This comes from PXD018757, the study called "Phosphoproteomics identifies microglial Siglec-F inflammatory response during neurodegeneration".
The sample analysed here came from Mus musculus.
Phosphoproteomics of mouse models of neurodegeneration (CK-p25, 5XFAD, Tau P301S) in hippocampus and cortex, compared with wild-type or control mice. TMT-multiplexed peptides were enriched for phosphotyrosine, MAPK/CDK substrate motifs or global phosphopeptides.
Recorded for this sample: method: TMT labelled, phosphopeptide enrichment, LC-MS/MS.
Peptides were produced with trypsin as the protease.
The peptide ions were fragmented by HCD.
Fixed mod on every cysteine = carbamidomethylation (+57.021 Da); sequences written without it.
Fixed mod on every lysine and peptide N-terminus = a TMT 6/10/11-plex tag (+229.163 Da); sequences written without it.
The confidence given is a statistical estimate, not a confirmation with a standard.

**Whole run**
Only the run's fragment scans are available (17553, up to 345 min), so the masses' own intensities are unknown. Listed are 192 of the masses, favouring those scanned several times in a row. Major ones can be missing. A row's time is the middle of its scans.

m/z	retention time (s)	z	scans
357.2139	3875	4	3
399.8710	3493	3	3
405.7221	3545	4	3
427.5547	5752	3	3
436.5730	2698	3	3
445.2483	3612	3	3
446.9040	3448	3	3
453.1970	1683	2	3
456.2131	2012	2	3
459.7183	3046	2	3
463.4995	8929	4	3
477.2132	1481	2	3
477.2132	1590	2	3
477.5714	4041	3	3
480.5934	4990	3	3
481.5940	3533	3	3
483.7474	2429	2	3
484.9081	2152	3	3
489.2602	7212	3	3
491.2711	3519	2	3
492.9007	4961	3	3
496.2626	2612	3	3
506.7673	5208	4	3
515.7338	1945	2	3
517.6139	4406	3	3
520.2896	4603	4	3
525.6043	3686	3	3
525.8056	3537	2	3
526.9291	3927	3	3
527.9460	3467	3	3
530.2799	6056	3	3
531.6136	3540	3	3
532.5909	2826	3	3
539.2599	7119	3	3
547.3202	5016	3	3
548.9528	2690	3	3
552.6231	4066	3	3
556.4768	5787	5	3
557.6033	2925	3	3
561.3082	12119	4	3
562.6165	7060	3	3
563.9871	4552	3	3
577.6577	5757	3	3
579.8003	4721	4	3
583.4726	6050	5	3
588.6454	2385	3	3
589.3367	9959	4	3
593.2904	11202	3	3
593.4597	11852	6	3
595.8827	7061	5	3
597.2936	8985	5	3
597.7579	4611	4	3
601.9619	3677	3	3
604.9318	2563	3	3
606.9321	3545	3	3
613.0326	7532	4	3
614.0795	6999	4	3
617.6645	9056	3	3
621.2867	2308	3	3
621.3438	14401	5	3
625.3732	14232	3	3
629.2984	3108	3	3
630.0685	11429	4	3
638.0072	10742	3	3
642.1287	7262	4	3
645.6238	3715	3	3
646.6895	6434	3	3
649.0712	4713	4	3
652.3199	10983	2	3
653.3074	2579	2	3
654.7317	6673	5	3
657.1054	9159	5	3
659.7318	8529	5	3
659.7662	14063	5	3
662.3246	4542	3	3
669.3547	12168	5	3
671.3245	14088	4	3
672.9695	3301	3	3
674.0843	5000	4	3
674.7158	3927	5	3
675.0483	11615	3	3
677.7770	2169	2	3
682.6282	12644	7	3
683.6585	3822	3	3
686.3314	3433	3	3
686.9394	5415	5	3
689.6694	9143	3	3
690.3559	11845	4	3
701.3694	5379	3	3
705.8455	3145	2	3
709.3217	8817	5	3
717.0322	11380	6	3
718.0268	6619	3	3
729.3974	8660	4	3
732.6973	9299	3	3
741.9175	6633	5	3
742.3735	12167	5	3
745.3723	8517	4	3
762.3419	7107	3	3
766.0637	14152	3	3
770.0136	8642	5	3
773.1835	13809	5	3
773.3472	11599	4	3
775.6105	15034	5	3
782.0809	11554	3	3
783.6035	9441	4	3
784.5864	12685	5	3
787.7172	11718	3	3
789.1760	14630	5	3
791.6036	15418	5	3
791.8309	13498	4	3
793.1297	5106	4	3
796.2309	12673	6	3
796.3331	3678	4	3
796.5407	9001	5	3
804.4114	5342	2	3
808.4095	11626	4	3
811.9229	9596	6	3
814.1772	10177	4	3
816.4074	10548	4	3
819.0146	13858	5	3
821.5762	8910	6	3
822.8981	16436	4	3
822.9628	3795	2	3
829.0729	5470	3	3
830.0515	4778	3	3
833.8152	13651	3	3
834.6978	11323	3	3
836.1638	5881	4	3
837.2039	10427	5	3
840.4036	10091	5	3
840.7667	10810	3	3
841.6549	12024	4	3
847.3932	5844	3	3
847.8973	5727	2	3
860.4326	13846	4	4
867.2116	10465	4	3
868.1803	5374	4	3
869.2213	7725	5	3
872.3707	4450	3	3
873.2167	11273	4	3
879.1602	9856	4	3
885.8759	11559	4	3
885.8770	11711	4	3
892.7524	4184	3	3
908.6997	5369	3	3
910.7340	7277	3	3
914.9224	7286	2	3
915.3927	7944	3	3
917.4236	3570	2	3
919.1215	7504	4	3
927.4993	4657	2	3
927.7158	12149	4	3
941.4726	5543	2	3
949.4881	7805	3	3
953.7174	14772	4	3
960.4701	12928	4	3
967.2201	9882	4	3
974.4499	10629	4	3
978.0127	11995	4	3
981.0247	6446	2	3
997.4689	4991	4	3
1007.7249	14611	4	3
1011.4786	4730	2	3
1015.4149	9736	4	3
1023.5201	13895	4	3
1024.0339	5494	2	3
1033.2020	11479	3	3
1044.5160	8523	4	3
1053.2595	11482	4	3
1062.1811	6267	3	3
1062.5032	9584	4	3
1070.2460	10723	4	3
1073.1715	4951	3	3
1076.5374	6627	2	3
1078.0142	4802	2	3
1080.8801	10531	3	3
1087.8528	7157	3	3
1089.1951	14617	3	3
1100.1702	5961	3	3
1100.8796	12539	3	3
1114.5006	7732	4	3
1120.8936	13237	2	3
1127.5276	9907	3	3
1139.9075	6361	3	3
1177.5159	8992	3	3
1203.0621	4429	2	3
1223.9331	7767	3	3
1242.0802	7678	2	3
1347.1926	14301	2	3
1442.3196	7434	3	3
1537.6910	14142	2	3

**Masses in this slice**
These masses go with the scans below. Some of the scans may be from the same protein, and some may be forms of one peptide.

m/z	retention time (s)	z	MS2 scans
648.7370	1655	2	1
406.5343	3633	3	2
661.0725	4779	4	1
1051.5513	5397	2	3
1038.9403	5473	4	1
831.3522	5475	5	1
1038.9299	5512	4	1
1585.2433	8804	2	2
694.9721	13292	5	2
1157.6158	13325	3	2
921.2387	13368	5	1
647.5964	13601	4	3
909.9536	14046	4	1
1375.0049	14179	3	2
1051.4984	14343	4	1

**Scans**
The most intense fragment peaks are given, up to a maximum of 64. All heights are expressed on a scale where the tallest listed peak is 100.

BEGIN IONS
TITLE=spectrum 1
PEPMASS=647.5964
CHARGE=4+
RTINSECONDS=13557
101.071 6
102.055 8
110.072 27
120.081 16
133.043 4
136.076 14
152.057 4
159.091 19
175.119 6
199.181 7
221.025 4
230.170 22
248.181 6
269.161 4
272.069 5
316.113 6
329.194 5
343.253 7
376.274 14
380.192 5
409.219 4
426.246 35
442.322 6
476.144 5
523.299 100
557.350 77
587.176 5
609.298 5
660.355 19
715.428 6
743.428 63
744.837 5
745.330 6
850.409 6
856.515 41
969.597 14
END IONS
First choice: LVDWIILQCAEDIEHPPPGR 0.99
From: Transgelin-3 (Tagln3, Q9R1Q8)
Peaks accounted for: 523.299 [y5], 557.350 [b3], 743.428 [b4], 856.515 [b5], 426.246 [y4], 110.072 [H immonium], 230.170 [cleaved tag], 159.091 [W immonium], 660.355 [y6], 969.597 [b6], 102.055 [E immonium], 343.253 [b1], 101.071 [Q immonium], 442.322 [b2], 316.113 [internal AED], 175.119 [y1], 744.837 [y13-NH3²⁺], 476.144 [internal CAED], 329.194 [y3], 609.298 [y11²⁺], 380.192 [internal IEH], 133.043 [C(cam) immonium], 409.219 [y4-NH3]

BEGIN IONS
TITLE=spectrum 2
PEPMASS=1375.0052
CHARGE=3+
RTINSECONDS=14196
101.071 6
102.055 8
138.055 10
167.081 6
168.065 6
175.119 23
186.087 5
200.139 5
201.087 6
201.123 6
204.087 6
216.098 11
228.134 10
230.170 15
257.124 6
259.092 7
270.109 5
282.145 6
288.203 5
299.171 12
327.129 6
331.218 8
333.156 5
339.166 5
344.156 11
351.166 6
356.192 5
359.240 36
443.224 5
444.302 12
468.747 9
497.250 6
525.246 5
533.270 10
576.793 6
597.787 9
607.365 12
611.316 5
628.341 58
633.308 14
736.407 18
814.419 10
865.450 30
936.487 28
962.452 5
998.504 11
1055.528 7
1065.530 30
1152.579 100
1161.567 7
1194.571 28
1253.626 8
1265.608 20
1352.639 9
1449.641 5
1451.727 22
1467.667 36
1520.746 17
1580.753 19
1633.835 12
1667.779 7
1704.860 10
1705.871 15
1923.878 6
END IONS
First choice: TLYEEAEEASDISQQVANLAIS(ph)PTTPGPSWPGDALR 0.98
From: Neurochondrin (Ncdn, Q9Z0E0)
Peaks accounted for: 1152.579 [y11], 628.341 [y6], 1467.667 [b11], 359.240 [y3], 1065.530 [b7], 865.450 [b5], 1194.571 [b8], 936.487 [b6], 175.119 [y1], 1451.727 [y14], 1265.608 [b9], 1580.753 [b12], 736.407 [b4], 1520.746 [y15-H3PO4], 1705.871 [y17-H3PO4 iso1], 230.170 [cleaved tag], 1633.835 [y16-H3PO4], 607.365 [b3], 444.302 [b2], 299.171 [internal QVA], 344.156 [internal SQQ], 998.504 [y9], 216.098 [internal SQ], 228.134 [internal QV], 814.419 [y7], 1704.860 [y17-H3PO4], 1352.639 [b10], 1253.626 [y12], 102.055 [E immonium], 331.218 [b1], 259.092 [internal EE], 1055.528 [y10], 1667.779 [b13], 257.124 [internal QQ], 576.793 [y11²⁺], 201.123 [internal IS], 201.087 [internal EA], 101.071 [Q immonium], 200.139 [internal QV-CO], 525.246 [internal PGPSW], 339.166 [internal PGPS], 288.203 [y2], 611.316 [y6-NH3], 356.192 [internal QQV], 270.109 [internal PGD], 186.087 [internal AN], 443.224 [internal SQQV]

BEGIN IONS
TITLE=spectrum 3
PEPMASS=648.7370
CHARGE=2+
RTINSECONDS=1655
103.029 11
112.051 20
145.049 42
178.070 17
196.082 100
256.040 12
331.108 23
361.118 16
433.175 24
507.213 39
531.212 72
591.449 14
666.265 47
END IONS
First choice: no peptide assigned

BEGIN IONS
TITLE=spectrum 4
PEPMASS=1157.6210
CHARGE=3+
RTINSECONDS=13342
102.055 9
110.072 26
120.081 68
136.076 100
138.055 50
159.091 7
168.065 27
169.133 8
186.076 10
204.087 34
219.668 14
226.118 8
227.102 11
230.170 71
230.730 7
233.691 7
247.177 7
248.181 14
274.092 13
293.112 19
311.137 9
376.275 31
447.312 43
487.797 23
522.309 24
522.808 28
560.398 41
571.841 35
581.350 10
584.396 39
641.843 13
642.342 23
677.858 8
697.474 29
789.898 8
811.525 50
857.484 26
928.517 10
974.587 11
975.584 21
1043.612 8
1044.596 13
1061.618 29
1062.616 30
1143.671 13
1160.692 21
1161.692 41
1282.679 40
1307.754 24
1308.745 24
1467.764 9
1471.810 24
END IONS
First choice: LGLALNYSVFYYEIQNAPEQACHLAK 0.99
From: 14-3-3 protein gamma (Ywhag, P61982)
Peaks accounted for: 136.076 [Y immonium], 230.170 [cleaved tag], 120.081 [F immonium], 811.525 [b6], 447.312 [y2], 560.398 [y3], 1282.679 [y9], 584.396 [b4], 376.275 [y1], 1062.616 [b8 iso1], 697.474 [b5], 1061.618 [b8], 110.072 [H immonium], 857.484 [y5], 1307.754 [b10], 1160.692 [b9], 293.112 [internal YE], 1143.671 [b9-NH3], 1044.596 [b8-NH3], 641.843 [y9²⁺], 974.587 [b7], 227.102 [internal PE], 928.517 [y6], 1467.764 [y11], 102.055 [E immonium], 311.137 [internal FY], 1043.612 [b8-H2O], 789.898 [y12-NH3²⁺]

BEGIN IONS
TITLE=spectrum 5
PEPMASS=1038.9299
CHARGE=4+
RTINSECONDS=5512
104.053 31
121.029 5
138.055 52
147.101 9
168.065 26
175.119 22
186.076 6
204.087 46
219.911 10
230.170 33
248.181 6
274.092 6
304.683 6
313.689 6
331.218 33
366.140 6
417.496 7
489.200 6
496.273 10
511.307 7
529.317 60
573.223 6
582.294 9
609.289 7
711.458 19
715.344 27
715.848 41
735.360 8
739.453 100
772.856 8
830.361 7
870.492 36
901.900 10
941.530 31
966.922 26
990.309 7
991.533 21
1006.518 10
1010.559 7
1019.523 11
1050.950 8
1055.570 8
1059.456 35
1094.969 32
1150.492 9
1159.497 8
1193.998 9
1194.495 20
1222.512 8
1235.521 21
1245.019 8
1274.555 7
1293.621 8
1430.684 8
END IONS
First choice: TPTPLMANDS(ph)TETS(ph)EAGEEEEDHEGDSENKER 0.45; else TPTPLMANDST(ph)ETS(ph)EAGEEEEDHEGDSENKER 0.20; else TPTPLMANDSTET(ph)S(ph)EAGEEEEDHEGDSENKER 0.15; else TPTPLMANDS(ph)TET(ph)SEAGEEEEDHEGDSENKER 0.10
The fragments leave the site open.
From: Synaptic vesicle membrane protein VAT-1 homolog-like (Vat1l, Q80TB8)
Peaks accounted for, taking the likeliest candidate: 739.453 [b5], 529.317 [b3], 715.848 [y10²⁺ iso1], 870.492 [b6], 1059.456 [y16²⁺], 230.170 [cleaved tag], 331.218 [b1], 1094.969 [y17²⁺], 941.530 [b7], 104.053 [M immonium], 715.344 [y10²⁺], 175.119 [y1], 991.533 [y6], 1194.495 [y19-H3PO4²⁺ iso1], 711.458 [a5], 901.900 [y13²⁺], 496.273 [y6²⁺], 1150.492 [y18-H2O²⁺], 1193.998 [y19-H3PO4²⁺], 582.294 [y8²⁺], 1055.570 [b8], 772.856 [y11²⁺], 1159.497 [y18²⁺], 1050.950 [y16-NH3²⁺], 511.307 [b3-H2O]

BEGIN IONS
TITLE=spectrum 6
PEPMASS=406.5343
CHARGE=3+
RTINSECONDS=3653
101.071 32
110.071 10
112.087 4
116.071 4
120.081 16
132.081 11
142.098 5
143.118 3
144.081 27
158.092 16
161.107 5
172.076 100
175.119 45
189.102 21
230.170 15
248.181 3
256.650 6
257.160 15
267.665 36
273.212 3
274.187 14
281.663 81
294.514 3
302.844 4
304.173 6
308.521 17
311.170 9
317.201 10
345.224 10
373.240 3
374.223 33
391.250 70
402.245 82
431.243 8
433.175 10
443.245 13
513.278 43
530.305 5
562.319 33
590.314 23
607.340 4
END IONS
First choice: SGS(ph)FQGAVR 0.99
From: Calcium-transporting ATPase (Atp2b3, A2ALL9)
Peaks accounted for: 402.245 [y4], 175.119 [y1], 513.278 [y5-NH3], 374.223 [b2], 101.071 [Q immonium], 590.314 [b4-H3PO4], 120.081 [F immonium], 158.092 [y1-NH3], 230.170 [cleaved tag], 257.160 [y2-NH3], 274.187 [y2], 443.245 [b3-H3PO4], 317.201 [b1], 345.224 [y3], 530.305 [y5], 112.087 [R-NH3 immonium]

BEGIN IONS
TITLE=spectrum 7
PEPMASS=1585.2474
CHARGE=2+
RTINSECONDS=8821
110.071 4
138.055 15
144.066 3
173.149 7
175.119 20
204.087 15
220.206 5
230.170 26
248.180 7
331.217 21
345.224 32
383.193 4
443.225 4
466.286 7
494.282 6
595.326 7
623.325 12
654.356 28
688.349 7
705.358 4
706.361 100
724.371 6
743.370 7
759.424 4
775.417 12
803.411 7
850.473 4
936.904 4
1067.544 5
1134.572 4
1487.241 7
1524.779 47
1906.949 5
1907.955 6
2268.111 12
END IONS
First choice: not identified

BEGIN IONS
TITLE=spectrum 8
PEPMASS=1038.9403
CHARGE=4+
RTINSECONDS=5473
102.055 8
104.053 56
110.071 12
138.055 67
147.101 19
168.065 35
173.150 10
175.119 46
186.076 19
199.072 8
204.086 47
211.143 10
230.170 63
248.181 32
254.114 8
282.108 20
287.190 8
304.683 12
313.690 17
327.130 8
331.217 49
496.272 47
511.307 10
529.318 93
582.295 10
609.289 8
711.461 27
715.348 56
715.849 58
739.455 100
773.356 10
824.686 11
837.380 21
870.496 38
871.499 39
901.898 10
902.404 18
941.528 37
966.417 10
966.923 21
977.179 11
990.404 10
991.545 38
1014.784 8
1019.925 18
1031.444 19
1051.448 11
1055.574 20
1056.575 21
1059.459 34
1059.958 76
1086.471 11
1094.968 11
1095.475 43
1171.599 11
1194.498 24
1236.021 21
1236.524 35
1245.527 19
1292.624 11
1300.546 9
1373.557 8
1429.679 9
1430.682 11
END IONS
First choice: TPTPLMANDS(ph)TETS(ph)EAGEEEEDHEGDSENKER 0.25; else TPTPLMANDS(ph)T(ph)ETSEAGEEEEDHEGDSENKER 0.20; else TPTPLMANDS(ph)TET(ph)SEAGEEEEDHEGDSENKER 0.20; else TPTPLMANDST(ph)ETS(ph)EAGEEEEDHEGDSENKER 0.15
The fragments leave the site open.
From: Synaptic vesicle membrane protein VAT-1 homolog-like (Vat1l, Q80TB8), if the peptide is right
Peaks accounted for, taking the likeliest candidate: 739.455 [b5], 529.318 [b3], 1059.958 [y16²⁺ iso1], 230.170 [cleaved tag], 715.849 [y10²⁺ iso1], 715.348 [y10²⁺], 104.053 [M immonium], 331.217 [b1], 496.272 [y6²⁺], 175.119 [y1], 871.499 [b6 iso1], 870.496 [b6], 991.545 [y6], 941.528 [b7], 1059.459 [y16²⁺], 711.461 [a5], 837.380 [y12²⁺], 966.923 [y14²⁺ iso1], 1056.575 [b8 iso1], 1055.574 [b8], 902.404 [y13²⁺ iso1], 110.071 [H immonium], 1430.682 [y10 iso1], 1094.968 [y17²⁺], 1292.624 [y9], 1086.471 [y17-NH3²⁺], 582.295 [y8²⁺], 901.898 [y13²⁺], 211.143 [internal PL], 511.307 [b3-H2O], 966.417 [y14²⁺], 1429.679 [y10], 102.055 [E immonium]

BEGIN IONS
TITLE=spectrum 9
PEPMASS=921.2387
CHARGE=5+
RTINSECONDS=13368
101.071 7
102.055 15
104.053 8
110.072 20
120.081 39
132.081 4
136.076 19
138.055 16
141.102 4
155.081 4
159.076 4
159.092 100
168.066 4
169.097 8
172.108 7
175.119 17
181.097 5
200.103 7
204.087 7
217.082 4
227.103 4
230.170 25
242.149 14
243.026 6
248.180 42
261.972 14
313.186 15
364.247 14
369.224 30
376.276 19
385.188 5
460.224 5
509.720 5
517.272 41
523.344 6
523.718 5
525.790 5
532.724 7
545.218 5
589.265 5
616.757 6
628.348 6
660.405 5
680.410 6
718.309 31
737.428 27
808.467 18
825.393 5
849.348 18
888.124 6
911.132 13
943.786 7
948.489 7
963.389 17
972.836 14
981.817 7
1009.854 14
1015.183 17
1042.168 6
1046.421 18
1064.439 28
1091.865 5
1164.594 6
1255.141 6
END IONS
First choice: unassigned

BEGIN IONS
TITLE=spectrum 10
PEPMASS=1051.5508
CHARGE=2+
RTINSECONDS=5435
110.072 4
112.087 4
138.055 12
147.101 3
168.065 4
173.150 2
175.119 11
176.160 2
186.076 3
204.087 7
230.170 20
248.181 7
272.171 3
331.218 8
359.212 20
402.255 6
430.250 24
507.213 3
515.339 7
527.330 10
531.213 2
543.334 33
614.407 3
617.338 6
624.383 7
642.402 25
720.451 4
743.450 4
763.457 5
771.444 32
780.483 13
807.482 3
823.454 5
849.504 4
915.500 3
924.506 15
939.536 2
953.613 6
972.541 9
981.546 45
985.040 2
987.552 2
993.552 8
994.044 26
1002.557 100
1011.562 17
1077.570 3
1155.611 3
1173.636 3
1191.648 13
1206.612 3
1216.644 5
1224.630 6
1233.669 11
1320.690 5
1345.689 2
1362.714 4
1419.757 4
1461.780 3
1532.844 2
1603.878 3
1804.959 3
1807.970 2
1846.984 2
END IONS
First choice: EALVEPASES(ph)PRPALAR 0.99
From: Na(+)/H(+) exchange regulatory cofactor NHE-RF1 (Nherf1, P70441)
Peaks accounted for: 1002.557 [prec-H3PO4²⁺], 543.334 [b3], 771.444 [b5], 642.402 [b4], 430.250 [b2], 359.212 [b1], 230.170 [cleaved tag], 780.483 [y7], 175.119 [y1], 1233.669 [y12-H3PO4], 527.330 [y5], 331.218 [a1], 515.339 [a3], 617.338 [y12-H3PO4²⁺], 1224.630 [b10-H3PO4], 402.255 [a2], 763.457 [y7-NH3], 1362.714 [y13-H3PO4], 743.450 [a5], 849.504 [y8-H3PO4], 112.087 [R-NH3 immonium], 614.407 [a4], 1155.611 [b9], 1461.780 [y14-H3PO4], 915.500 [b16-H3PO4²⁺], 939.536 [b7]

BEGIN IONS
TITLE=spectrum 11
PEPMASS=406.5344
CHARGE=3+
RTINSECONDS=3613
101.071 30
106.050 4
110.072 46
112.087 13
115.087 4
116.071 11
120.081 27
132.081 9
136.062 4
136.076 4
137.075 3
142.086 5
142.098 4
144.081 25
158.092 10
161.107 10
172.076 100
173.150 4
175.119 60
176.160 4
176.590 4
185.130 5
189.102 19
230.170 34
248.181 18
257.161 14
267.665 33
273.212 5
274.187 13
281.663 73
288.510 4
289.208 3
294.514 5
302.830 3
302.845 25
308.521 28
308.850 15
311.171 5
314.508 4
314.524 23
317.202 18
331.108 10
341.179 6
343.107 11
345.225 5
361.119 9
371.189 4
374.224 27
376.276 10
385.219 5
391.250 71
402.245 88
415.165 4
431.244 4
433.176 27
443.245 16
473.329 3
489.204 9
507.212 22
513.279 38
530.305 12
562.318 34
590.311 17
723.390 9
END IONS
The same precursor as scan 6. Recurring here: that scan's b1, b2, y1, y2, y3, y4 and y5.
First choice: SGS(ph)FQGAVR 0.99
From: Calcium-transporting ATPase (Atp2b3, A2ALL9)
Peaks accounted for: 402.245 [y4], 175.119 [y1], 513.279 [y5-NH3], 230.170 [cleaved tag], 101.071 [Q immonium], 374.224 [b2], 120.081 [F immonium], 317.202 [b1], 590.311 [b4-H3PO4], 443.245 [b3-H3PO4], 257.161 [y2-NH3], 274.187 [y2], 112.087 [R-NH3 immonium], 530.305 [y5], 158.092 [y1-NH3], 345.225 [y3], 385.219 [y4-NH3], 289.208 [a1]

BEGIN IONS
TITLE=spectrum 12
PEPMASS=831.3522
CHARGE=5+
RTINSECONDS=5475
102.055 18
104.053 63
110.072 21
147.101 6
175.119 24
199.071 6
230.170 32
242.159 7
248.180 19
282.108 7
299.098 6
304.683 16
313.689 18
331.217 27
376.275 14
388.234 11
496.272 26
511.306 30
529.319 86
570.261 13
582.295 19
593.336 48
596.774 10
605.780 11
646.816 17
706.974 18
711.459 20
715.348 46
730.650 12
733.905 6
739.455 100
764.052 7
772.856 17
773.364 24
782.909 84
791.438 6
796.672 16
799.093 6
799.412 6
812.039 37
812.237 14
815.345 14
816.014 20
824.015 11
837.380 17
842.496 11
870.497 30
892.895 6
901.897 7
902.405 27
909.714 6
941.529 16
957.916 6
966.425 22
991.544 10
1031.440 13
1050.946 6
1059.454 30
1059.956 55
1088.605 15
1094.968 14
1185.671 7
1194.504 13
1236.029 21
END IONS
First choice: TPTPLMANDS(ph)TETS(ph)EAGEEEEDHEGDSENKER 0.30; else TPTPLMANDS(ph)T(ph)ETSEAGEEEEDHEGDSENKER 0.20; else TPTPLMANDS(ph)TET(ph)SEAGEEEEDHEGDSENKER 0.20; else TPTPLMANDST(ph)ETS(ph)EAGEEEEDHEGDSENKER 0.15
The fragments leave the site open.
From: Synaptic vesicle membrane protein VAT-1 homolog-like (Vat1l, Q80TB8), if the peptide is right
Peaks accounted for, taking the likeliest candidate: 739.455 [b5], 529.319 [b3], 104.053 [M immonium], 1059.956 [y16²⁺ iso1], 715.348 [y10²⁺], 230.170 [cleaved tag], 511.306 [b3-H2O], 870.497 [b6], 1059.454 [y16²⁺], 331.217 [b1], 496.272 [y6²⁺], 175.119 [y1], 773.364 [y11²⁺ iso1], 966.425 [y14²⁺], 110.072 [H immonium], 711.459 [a5], 582.295 [y8²⁺], 102.055 [E immonium], 646.816 [y9²⁺], 772.856 [y11²⁺], 837.380 [y12²⁺], 941.529 [b7], 1094.968 [y17²⁺], 388.234 [y4²⁺], 842.496 [a6], 991.544 [y6], 901.897 [y13²⁺], 957.916 [y14-NH3²⁺], 892.895 [y13-H2O²⁺], 1050.946 [y16-NH3²⁺]

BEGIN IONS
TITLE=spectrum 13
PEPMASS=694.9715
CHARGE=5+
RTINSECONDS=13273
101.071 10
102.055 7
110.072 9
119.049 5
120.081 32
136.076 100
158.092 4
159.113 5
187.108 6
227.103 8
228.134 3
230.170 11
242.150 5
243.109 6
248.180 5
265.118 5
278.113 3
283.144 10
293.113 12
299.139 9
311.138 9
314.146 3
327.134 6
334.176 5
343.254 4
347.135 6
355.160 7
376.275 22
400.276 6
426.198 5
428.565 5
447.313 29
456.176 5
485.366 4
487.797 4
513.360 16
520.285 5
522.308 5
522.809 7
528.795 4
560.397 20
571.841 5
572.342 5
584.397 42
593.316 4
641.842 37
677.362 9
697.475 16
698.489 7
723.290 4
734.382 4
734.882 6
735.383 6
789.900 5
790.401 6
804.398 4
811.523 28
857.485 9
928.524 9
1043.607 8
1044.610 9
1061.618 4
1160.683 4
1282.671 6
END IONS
The same neutral mass as scan 4, in a different charge state. Recurring here: that scan's b9, y1, y2, y3, y5, y6, y9 and y9²⁺.
First choice: LGLALNYSVFYYEIQNAPEQACHLAK 0.99
From: 14-3-3 protein gamma (Ywhag, P61982)
Peaks accounted for: 136.076 [Y immonium], 584.397 [b4], 641.842 [y9²⁺], 120.081 [F immonium], 447.313 [y2], 811.523 [b6], 376.275 [y1], 560.397 [y3], 697.475 [b5], 513.360 [b3], 293.113 [internal YE], 230.170 [cleaved tag], 283.144 [internal FY-CO], 101.071 [Q immonium], 1044.610 [b8-H2O iso1], 928.524 [y6], 311.138 [internal FY], 110.072 [H immonium], 299.139 [internal YY-CO], 857.485 [y5], 677.362 [y10²⁺], 227.103 [internal PE], 1043.607 [b8-H2O], 102.055 [E immonium], 355.160 [internal PEQ], 1282.671 [y9], 790.401 [y12-NH3²⁺ iso1], 327.134 [internal YY], 243.109 [internal QN], 400.276 [b2], 735.383 [y11²⁺ iso2], 187.108 [internal SV], 734.882 [y11²⁺ iso1], 456.176 [internal YYE], 789.900 [y12-NH3²⁺], 426.198 [internal APEQ], 520.285 [y7-NH3²⁺], 159.113 [internal SV-CO], 242.150 [internal IQ], 334.176 [internal SVF], 265.118 [internal YE-CO], 1061.618 [b8], 343.254 [b1], 1160.683 [b9], 723.290 [internal PEQACH], 734.382 [y11²⁺], 593.316 [y8²⁺], 485.366 [a3], 528.795 [y7²⁺], 228.134 [internal LN], 278.113 [internal NY], 314.146 [internal QNA]

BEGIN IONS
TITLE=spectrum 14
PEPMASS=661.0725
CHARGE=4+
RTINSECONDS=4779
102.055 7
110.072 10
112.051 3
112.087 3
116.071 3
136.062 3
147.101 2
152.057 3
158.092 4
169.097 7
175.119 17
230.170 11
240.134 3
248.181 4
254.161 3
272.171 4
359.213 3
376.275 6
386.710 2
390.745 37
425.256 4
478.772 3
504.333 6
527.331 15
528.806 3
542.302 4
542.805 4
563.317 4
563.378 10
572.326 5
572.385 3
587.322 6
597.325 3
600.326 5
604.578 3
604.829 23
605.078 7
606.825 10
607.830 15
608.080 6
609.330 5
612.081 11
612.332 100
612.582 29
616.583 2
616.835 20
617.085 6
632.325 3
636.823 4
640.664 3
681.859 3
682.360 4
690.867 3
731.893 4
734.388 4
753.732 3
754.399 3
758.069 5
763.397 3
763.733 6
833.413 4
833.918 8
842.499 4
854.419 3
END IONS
Compared with scan 10, the neutral mass is about 539.17 Da heavier. Shared peaks include scan 10's b1, y1 and y5.
First choice: ES(ph)SREALVEPASES(ph)PRPALAR 0.55; else ESS(ph)REALVEPASES(ph)PRPALAR 0.35
The fragments leave the site open.
From: Na(+)/H(+) exchange regulatory cofactor NHE-RF1 (Nherf1, P70441)
Peaks accounted for, taking the likeliest candidate: 390.745 [y7²⁺], 175.119 [y1], 527.331 [y5], 230.170 [cleaved tag], 606.825 [b9-H3PO4²⁺], 102.055 [E immonium], 682.360 [y13-H3PO4²⁺ iso1], 158.092 [y1-NH3], 425.256 [y8-H3PO4²⁺], 542.805 [b8-H3PO4²⁺ iso1], 542.302 [b8-H3PO4²⁺], 734.388 [b12-H3PO4²⁺], 690.867 [b11-H3PO4²⁺], 112.087 [R-NH3 immonium], 681.859 [y13-H3PO4²⁺], 359.213 [b1]

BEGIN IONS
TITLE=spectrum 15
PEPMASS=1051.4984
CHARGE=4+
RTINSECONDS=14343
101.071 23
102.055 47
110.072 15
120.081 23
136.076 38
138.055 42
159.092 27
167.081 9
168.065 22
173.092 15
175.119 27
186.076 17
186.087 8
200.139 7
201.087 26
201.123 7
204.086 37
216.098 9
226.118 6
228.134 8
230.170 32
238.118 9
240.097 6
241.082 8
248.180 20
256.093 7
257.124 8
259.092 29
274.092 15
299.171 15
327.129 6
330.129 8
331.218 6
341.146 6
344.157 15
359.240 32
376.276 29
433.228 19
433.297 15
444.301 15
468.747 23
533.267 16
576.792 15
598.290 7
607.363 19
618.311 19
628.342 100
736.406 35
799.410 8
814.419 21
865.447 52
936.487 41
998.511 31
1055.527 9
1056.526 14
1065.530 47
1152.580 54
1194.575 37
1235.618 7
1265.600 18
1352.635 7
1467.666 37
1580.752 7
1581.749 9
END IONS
Relative to scan 2, this peptide measures about 79.97 Da heavier. Shared peaks include that scan's y1, y3, y6, y7, y9, y10, y11 and y11²⁺.
First choice: TLYEEAEEASDISQQVANLAIS(ph)PTT(ph)PGPSWPGDALR 0.75; else TLYEEAEEASDIS(ph)QQVANLAISPTT(ph)PGPSWPGDALR 0.15; else TLYEEAEEASDISQQVANLAISPT(ph)T(ph)PGPSWPGDALR 0.05
The fragments leave the site open.
From: Neurochondrin (Ncdn, Q9Z0E0)
Peaks accounted for, taking the likeliest candidate: 628.342 [y6], 1152.580 [y11], 865.447 [b5], 1065.530 [b7], 102.055 [E immonium], 936.487 [b6], 136.076 [Y immonium], 1194.575 [b8], 1467.666 [b11], 736.406 [b4], 359.240 [y3], 230.170 [cleaved tag], 998.511 [y9], 259.092 [internal EE], 159.092 [W immonium], 175.119 [y1], 201.087 [internal EA], 101.071 [Q immonium], 814.419 [y7], 618.311 [y12-H3PO4²⁺], 607.363 [b3], 1265.600 [b9], 173.092 [internal EA-CO], 576.792 [y11²⁺], 444.301 [b2], 299.171 [internal QVA], 344.157 [internal SQQ], 216.098 [internal SQ], 1581.749 [b12 iso1], 1055.527 [y10], 241.082 [internal EE-H2O], 228.134 [internal QV], 330.129 [internal EEA], 257.124 [internal QQ], 186.087 [internal AN], 200.139 [internal QV-CO], 201.123 [internal IS], 1352.635 [b10], 1580.752 [b12], 1235.618 [y12-H3PO4], 341.146 [internal PGDA], 331.218 [b1]

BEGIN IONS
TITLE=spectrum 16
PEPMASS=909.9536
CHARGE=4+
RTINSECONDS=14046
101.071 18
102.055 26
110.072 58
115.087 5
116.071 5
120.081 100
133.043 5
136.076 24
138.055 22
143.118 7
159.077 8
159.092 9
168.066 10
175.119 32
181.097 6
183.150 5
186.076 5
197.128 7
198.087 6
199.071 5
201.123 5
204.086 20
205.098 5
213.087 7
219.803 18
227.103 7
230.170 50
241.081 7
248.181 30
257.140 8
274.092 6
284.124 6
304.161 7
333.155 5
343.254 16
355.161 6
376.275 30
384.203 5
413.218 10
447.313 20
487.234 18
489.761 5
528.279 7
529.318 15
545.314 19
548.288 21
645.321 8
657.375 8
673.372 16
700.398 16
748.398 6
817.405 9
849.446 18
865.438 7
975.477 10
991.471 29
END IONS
First choice: not identified

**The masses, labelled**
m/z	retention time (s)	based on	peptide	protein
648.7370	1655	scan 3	unknown	-
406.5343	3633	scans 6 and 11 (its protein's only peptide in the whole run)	SGS(ph)FQGAVR	Atp2b3 (rests on one peptide)
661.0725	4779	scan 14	ES(ph)SREALVEPASES(ph)PRPALAR (site uncertain)	Nherf1
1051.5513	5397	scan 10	EALVEPASES(ph)PRPALAR	Nherf1
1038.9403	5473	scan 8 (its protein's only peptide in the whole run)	TPTPLMANDS(ph)TETS(ph)EAGEEEEDHEGDSENKER (only a guess)	Vat1l, if the peptide is right (rests on one peptide)
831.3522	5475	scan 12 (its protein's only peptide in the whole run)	TPTPLMANDS(ph)TETS(ph)EAGEEEEDHEGDSENKER (only a guess)	Vat1l, if the peptide is right (rests on one peptide)
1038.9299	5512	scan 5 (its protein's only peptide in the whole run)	TPTPLMANDS(ph)TETS(ph)EAGEEEEDHEGDSENKER (site uncertain)	Vat1l (rests on one peptide)
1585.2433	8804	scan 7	unknown	-
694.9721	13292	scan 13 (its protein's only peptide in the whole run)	LGLALNYSVFYYEIQNAPEQACHLAK	Ywhag (rests on one peptide)
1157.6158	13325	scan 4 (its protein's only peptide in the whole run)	LGLALNYSVFYYEIQNAPEQACHLAK	Ywhag (rests on one peptide)
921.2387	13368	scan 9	unknown	-
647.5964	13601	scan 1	LVDWIILQCAEDIEHPPPGR	Tagln3
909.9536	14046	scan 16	unknown	-
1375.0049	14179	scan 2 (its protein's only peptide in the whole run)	TLYEEAEEASDISQQVANLAIS(ph)PTTPGPSWPGDALR	Ncdn (rests on one peptide)
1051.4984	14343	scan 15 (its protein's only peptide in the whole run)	TLYEEAEEASDISQQVANLAIS(ph)PTT(ph)PGPSWPGDALR (site uncertain)	Ncdn (rests on one peptide)

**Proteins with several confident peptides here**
- Scans 10 and 14: 2 peptides of Na(+)/H(+) exchange regulatory cofactor NHE-RF1 (Nherf1, P70441). These scans cover residues 262-282 of its 355 residues.